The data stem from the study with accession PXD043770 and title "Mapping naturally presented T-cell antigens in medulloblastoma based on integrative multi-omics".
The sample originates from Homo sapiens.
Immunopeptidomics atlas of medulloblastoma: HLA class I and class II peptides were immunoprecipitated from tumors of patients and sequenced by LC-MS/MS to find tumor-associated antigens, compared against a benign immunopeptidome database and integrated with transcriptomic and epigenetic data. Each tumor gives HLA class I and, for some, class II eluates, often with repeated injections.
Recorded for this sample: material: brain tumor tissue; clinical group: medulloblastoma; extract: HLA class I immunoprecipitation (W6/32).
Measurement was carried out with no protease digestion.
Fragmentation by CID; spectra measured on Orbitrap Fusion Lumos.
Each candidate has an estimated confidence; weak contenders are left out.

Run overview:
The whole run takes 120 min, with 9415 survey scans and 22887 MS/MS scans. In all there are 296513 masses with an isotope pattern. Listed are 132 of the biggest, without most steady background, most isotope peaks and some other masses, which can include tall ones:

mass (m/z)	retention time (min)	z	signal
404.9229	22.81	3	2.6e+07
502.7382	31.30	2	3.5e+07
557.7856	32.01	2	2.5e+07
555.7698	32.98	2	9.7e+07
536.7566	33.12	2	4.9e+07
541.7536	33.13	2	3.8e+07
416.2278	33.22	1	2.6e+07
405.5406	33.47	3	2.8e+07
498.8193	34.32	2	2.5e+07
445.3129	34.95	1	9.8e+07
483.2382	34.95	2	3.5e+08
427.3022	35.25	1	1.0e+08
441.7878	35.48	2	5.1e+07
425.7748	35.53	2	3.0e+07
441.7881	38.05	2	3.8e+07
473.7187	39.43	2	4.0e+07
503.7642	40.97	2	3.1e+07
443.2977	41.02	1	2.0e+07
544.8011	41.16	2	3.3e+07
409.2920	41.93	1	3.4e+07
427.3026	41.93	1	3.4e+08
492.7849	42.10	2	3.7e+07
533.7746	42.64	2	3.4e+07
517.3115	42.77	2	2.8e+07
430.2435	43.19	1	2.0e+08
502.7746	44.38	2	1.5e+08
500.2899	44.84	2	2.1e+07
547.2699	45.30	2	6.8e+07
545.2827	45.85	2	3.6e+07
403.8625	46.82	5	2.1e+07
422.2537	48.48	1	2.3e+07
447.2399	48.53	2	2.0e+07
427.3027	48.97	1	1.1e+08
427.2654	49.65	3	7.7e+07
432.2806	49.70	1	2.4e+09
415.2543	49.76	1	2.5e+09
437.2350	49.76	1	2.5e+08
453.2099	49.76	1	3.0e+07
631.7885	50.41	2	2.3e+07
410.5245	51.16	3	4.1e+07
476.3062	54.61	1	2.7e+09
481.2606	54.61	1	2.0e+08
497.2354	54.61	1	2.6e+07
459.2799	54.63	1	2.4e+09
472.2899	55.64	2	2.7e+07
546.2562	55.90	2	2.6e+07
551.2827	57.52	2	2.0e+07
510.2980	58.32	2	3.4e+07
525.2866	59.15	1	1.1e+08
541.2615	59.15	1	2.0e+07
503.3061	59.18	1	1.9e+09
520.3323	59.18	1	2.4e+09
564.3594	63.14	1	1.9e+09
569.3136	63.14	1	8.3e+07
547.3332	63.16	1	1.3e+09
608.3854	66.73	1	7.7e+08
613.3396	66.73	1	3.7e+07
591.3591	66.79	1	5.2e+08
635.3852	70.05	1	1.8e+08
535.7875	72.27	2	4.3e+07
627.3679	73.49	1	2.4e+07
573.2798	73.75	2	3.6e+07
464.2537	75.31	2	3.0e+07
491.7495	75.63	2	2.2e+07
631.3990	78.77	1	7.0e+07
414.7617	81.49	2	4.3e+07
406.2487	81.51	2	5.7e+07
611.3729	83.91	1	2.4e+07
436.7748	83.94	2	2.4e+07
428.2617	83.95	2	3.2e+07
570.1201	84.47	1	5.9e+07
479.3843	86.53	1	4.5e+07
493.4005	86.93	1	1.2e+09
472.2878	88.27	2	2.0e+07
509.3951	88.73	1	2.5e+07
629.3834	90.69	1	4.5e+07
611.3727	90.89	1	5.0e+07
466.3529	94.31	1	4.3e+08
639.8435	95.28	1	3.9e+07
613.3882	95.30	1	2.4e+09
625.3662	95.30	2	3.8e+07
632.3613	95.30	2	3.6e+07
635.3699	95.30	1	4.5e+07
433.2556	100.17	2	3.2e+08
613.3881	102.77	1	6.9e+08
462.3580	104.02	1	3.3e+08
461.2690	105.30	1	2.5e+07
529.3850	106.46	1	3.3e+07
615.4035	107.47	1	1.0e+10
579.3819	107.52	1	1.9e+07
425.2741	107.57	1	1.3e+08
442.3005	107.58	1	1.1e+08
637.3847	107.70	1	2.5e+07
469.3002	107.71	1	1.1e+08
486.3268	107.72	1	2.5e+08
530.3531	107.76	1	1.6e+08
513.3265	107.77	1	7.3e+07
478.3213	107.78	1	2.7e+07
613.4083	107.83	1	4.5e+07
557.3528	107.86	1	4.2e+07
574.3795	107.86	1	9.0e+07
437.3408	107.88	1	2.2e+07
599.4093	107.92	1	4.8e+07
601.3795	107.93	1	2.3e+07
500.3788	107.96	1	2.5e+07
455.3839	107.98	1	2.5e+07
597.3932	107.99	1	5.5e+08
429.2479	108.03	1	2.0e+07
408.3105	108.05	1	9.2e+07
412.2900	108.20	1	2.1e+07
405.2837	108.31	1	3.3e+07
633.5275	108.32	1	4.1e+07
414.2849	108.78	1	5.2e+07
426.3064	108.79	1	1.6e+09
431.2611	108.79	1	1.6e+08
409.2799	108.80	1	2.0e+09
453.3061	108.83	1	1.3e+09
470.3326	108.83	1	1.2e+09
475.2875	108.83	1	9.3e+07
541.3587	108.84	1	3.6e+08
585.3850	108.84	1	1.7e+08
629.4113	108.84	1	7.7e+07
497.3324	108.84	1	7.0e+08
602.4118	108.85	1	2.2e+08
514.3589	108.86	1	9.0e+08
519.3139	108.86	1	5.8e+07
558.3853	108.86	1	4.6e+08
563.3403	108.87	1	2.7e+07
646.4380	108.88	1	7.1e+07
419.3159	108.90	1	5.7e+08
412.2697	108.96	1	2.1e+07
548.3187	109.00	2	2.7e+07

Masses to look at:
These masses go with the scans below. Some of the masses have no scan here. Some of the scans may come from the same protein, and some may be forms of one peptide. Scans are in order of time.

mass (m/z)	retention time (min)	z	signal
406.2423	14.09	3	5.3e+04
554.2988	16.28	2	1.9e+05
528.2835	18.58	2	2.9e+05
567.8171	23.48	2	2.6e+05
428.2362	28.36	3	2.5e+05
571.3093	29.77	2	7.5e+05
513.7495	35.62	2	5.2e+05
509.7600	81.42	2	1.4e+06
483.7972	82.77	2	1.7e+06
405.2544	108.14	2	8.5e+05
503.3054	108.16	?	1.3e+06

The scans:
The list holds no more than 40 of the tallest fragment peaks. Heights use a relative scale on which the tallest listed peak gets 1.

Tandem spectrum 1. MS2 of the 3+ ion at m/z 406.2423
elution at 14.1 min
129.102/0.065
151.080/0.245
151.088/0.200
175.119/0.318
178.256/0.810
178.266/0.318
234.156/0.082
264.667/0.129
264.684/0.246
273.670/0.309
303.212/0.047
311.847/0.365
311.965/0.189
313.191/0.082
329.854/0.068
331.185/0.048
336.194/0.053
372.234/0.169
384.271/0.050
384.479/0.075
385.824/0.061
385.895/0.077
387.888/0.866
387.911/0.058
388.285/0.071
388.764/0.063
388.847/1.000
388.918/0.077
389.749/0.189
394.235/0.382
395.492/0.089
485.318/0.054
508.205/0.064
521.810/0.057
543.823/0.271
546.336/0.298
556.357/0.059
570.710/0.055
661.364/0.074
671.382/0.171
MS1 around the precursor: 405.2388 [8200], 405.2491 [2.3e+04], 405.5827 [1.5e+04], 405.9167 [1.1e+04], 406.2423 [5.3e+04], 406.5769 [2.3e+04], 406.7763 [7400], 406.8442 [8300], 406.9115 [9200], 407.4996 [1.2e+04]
Fragment annotation: y1 175.119, y2 303.212, y5 546.336, y5++ 273.670, y6 661.364, y6++ 331.185, b3 372.234, b4 485.318, b5 556.357, b6 671.382, b6++ 336.194, b10++ 521.810, y3-H2O 384.271, y5-H2O++ 264.667, b4-H2O++ 234.156
Assignment: RSKIADGSVKR
Certainty: high
Alternative assignments: -
From: Aldo-keto reductase family 1 member C2 (AKR1C2, P52895) (or a close relative)

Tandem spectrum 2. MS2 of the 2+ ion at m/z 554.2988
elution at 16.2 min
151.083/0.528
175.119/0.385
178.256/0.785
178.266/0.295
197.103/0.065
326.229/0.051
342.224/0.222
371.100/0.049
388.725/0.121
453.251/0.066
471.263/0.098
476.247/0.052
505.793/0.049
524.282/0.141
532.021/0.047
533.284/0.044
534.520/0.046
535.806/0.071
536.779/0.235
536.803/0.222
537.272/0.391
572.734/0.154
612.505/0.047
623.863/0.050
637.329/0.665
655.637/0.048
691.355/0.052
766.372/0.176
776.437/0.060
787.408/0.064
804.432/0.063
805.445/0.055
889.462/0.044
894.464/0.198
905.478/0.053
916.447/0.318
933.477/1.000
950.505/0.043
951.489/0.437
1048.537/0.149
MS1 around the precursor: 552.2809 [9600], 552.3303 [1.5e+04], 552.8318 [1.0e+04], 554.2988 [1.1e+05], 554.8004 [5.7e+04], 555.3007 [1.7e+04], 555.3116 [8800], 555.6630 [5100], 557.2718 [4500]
Fragment annotation: y1 175.119, y5 637.329, y6 766.372, y7 894.464, y8 951.489, y8++ 476.247, b3 342.224, b4 471.263, b6 691.355, b7 804.432, b8 933.477, b2-NH3 197.103, b4-H2O 453.251, b7-NH3 787.408, b8-NH3 916.447, a7 776.437, a8 905.478
Assignment: RGKEGYIER
Certainty: high
Alternative assignments: -
From: Craniofacial development protein 1 (CFDP1, Q9UEE9)

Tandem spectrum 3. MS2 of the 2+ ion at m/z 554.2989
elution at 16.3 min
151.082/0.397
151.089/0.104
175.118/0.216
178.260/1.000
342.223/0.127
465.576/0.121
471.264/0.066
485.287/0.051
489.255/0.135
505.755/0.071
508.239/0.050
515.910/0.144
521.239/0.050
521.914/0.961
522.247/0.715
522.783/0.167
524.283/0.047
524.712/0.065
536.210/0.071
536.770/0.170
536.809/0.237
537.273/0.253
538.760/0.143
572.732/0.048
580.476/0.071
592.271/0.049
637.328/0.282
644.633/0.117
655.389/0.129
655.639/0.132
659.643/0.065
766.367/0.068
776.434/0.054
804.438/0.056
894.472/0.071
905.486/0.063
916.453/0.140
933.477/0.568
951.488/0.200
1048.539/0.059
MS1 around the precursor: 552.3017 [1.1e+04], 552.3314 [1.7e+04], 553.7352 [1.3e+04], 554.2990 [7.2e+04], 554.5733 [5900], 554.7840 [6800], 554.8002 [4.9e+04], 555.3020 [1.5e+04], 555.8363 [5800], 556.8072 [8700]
Same precursor as scan 2 and at about the same time. Shared peaks include scan 2's b4, b7, b8, y1, y5, y6, y7 and y8.
Fragment annotation: y1 175.118, y5 637.328, y6 766.367, y7 894.472, y8 951.488, b3 342.223, b4 471.264, b7 804.438, b8 933.477, b8-NH3 916.453, a7 776.434, a8 905.486
Assignment: RGKEGYIER
Certainty: high
Alternative assignments: -
From: Craniofacial development protein 1 (CFDP1, Q9UEE9)

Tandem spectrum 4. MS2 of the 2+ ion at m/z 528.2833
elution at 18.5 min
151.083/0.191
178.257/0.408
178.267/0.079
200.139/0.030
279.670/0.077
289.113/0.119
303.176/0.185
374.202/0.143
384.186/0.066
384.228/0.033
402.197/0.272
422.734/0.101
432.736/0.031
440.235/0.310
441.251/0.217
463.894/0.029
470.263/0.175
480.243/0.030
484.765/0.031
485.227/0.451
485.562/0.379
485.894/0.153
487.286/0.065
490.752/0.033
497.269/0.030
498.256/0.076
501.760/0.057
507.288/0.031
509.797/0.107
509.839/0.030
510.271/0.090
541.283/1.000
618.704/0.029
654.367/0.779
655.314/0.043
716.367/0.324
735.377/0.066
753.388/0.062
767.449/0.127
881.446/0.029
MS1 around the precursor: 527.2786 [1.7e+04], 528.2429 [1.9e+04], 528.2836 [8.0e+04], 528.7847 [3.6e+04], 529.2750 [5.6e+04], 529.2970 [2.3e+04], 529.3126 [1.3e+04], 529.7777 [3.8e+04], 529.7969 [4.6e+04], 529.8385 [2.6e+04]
Fragment annotation: y2 303.176, y3 440.235, y4 541.283, y5 654.367, y6 767.449, y6++ 384.228, y7++ 441.251, y8++ 484.765, b3 289.113, b4 402.197, b7 753.388, b8 881.446, y7-NH3++ 432.736, b4-H2O 384.186, b5-H2O 497.269, b5-NH3 498.256, b7-H2O 735.377, a4 374.202
Assignment: SSNLITHQR
Certainty: high
Alternative assignments: -
From: Zinc finger protein 436 (ZNF436, Q9C0F3)

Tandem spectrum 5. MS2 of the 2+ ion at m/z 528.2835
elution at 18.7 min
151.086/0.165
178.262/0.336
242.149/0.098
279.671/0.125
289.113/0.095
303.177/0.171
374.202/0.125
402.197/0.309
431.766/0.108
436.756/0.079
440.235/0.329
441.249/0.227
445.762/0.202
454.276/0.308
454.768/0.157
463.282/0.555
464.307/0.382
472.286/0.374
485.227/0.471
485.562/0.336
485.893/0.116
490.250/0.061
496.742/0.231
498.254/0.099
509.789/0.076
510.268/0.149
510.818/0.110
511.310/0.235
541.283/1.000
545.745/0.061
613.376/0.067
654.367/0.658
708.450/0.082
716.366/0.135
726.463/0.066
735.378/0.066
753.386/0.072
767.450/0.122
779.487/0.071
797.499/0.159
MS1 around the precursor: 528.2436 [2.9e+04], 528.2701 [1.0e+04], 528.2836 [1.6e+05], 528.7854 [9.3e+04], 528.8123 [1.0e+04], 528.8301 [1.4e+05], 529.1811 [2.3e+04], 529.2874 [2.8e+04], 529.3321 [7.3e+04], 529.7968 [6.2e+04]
Same precursor as scan 4 and at about the same time. Shared peaks include scan 4's b4, b7, y2, y3, y4, y5, y6 and y7++.
Fragment annotation: y2 303.177, y3 440.235, y4 541.283, y5 654.367, y6 767.450, y7++ 441.249, b3 289.113, b4 402.197, b7 753.386, b5-NH3 498.254, b7-H2O 735.378, a4 374.202
Assignment: SSNLITHQR
Certainty: high
Alternative assignments: -
From: Zinc finger protein 436 (ZNF436, Q9C0F3)

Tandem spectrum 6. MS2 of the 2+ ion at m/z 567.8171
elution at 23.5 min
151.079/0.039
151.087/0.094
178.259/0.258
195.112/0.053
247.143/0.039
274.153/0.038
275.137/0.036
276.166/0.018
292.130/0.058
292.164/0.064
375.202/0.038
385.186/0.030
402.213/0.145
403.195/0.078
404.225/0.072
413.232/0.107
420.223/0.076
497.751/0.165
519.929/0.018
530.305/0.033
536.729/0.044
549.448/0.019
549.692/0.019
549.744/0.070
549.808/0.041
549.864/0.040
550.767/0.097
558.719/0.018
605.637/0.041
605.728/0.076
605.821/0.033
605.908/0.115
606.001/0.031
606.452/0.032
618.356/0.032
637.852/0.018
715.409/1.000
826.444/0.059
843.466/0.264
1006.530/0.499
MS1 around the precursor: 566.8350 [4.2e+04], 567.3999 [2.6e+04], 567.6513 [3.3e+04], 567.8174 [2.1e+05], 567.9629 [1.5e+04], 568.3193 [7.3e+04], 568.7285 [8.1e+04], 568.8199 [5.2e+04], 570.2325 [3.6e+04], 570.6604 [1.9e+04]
Fragment annotation: y2 276.166, y3 404.225, y5 618.356, y6 715.409, y7 843.466, y8 1006.530, b2 292.164, b3 420.223, y7-NH3 826.444, y7-H2O++ 413.232, b2-H2O 274.153, b2-NH3 275.137, b3-H2O 402.213, b3-NH3 403.195, internal-YQ 292.130
Assignment: KYQPTIQTR
Certainty: high
Alternative assignments: -
From: PAN2-PAN3 deadenylation complex catalytic subunit PAN2 (PAN2, Q504Q3)

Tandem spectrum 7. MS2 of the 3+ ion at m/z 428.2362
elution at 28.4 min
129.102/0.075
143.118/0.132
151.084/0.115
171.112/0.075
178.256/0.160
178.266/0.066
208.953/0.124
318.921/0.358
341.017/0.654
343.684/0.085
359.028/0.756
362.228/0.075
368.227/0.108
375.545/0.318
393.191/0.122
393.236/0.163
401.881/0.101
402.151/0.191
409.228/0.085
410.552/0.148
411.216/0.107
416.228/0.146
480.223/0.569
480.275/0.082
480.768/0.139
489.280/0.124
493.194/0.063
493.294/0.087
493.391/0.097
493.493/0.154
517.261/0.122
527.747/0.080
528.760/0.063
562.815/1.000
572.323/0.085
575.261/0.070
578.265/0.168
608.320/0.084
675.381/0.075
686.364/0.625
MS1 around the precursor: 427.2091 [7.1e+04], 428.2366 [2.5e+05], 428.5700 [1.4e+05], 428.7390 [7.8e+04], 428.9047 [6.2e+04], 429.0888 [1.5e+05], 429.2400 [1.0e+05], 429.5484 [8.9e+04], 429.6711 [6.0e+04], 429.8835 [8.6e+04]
Fragment annotation: y3 393.191, y4 480.223, y5 608.320, y8++ 489.280, y9++ 562.815, y9+++ 375.545, y10+++ 409.228, b6 675.381, y8-H2O++ 480.275, y8-NH3++ 480.768, b7-H2O++ 393.236
Assignment: GTFQKLKSMSR
Certainty: high
Alternative assignments: -
From: Coiled-coil domain-containing protein 106 (CCDC106, Q9BWC9)

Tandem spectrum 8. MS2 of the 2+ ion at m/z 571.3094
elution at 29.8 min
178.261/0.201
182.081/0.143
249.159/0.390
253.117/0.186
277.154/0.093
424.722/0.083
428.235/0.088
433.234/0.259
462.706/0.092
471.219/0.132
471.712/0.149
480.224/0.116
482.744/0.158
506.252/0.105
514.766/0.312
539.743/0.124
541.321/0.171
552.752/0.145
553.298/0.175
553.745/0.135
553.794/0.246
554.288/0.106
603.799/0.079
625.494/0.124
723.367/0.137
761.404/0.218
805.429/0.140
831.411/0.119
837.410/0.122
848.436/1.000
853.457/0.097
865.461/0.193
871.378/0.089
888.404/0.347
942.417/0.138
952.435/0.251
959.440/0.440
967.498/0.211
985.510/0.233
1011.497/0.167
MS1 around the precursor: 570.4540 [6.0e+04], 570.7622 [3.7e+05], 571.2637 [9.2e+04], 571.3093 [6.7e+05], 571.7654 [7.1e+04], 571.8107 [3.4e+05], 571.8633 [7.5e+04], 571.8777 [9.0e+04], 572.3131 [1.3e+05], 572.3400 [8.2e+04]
Fragment annotation: y7 865.461, y7++ 433.234, y8++ 514.766, b2 277.154, b7 853.457, b8 967.498, y3-NH3 428.235, y4-NH3 541.321, y6-NH3 761.404, y7-NH3 848.436, y7-NH3++ 424.722, y8-NH3 1011.497, y8-NH3++ 506.252, a2 249.159
Assignment: IYSGYIRNR
Certainty: high
Alternative assignments: -
From: Structural maintenance of chromosomes flexible hinge domain-containing protein 1 (SMCHD1, A6NHR9)
Probable co-eluting peptide: TSDNGKDGLAY, charge 2, m/z 570.76; its peaks: y1 182.081, y2 253.117, y7 723.367, y8 837.410, b9 888.404, y9 952.435, b10 959.440

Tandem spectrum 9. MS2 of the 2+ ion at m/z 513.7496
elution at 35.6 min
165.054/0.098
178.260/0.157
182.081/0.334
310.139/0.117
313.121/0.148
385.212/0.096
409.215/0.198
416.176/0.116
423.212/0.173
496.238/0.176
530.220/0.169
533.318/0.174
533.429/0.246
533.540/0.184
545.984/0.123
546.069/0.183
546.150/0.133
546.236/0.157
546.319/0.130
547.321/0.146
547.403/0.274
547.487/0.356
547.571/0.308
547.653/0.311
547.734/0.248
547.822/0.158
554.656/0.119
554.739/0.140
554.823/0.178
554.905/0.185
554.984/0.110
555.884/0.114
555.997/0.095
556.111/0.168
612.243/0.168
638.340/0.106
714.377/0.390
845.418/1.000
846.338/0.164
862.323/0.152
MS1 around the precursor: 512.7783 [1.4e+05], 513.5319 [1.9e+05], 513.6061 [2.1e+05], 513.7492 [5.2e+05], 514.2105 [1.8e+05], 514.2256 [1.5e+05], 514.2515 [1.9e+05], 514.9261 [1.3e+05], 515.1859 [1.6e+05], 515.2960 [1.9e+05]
Fragment annotation: y1 182.081, y2 313.121, b7 714.377, b8 845.418, b8++ 423.212
Assignment: VSDKGNLMY
Certainty: fairly high
Alternative assignments: -
From: Glutamate receptor ionotropic, NMDA 2A (GRIN2A, Q12879)
Probable co-eluting peptide: ASDAANGMQY, charge 2, m/z 514.21; its peaks: y2 310.139, b5 416.176, b6 530.220, y5 612.243, b9 846.338

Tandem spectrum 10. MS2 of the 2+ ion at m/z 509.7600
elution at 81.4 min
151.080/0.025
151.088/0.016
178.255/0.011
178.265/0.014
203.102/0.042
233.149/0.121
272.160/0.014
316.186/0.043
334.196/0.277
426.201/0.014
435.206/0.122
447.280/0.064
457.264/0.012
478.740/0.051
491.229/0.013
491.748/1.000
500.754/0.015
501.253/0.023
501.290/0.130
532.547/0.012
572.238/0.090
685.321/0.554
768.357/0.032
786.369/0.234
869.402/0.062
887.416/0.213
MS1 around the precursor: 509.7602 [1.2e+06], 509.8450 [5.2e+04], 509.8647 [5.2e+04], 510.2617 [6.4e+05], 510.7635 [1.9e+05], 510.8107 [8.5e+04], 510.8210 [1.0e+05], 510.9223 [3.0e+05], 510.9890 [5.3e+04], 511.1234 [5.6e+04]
Fragment annotation: y2 233.149, y3 334.196, y4 447.280, b5 572.238, b6 685.321, b7 786.369, b8 887.416, y3-H2O 316.186, b7-H2O 768.357, b8-H2O 869.402, parent-H2O++ 500.754, internal-TT 203.102
Assignment: MPDDLLTTL
Certainty: high
Alternative assignments: -
From: Cyclic AMP-dependent transcription factor ATF-4 (ATF4, P18848)

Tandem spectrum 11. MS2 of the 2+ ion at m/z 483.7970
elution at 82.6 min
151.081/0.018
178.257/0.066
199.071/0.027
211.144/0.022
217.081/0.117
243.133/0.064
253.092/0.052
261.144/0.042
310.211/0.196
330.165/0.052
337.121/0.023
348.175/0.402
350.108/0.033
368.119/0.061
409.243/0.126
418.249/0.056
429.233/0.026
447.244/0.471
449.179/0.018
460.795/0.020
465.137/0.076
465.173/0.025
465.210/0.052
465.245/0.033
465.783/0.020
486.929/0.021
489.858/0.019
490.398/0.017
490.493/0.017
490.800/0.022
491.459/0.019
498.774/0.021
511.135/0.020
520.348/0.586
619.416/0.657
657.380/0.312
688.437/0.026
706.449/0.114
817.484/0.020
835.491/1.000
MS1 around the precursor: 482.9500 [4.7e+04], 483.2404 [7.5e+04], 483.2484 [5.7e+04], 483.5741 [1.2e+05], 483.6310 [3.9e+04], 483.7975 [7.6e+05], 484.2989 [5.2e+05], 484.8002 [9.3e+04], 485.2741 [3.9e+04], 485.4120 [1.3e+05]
Fragment annotation: y2 261.144, y3 348.175, y4 447.244, y6 657.380, b2 211.144, b3 310.211, b5 520.348, b6 619.416, b7 706.449, b8 835.491, y2-H2O 243.133, y3-H2O 330.165, y4-H2O 429.233, b7-H2O 688.437, b8-H2O 817.484, internal-SE-H2O 199.071, internal-SE 217.081
Assignment: IPVPIVSEL
Certainty: high
Alternative assignments: -
From: Coagulation factor XIII A chain (F13A1, P00488)

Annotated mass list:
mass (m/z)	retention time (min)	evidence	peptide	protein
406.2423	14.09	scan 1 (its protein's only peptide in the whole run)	RSKIADGSVKR	AKR1C2 (or a close relative) (rests on one peptide)
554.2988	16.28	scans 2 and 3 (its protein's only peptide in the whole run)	RGKEGYIER	CFDP1 (rests on one peptide)
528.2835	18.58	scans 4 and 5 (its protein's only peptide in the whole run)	SSNLITHQR	ZNF436 (rests on one peptide)
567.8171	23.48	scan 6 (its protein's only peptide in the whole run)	KYQPTIQTR	PAN2 (rests on one peptide)
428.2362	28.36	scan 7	GTFQKLKSMSR	CCDC106
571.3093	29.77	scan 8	IYSGYIRNR	SMCHD1
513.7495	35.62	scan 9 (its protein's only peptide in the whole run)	VSDKGNLMY	GRIN2A (rests on one peptide)
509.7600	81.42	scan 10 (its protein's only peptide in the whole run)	MPDDLLTTL	ATF4 (rests on one peptide)
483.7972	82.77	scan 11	IPVPIVSEL	F13A1
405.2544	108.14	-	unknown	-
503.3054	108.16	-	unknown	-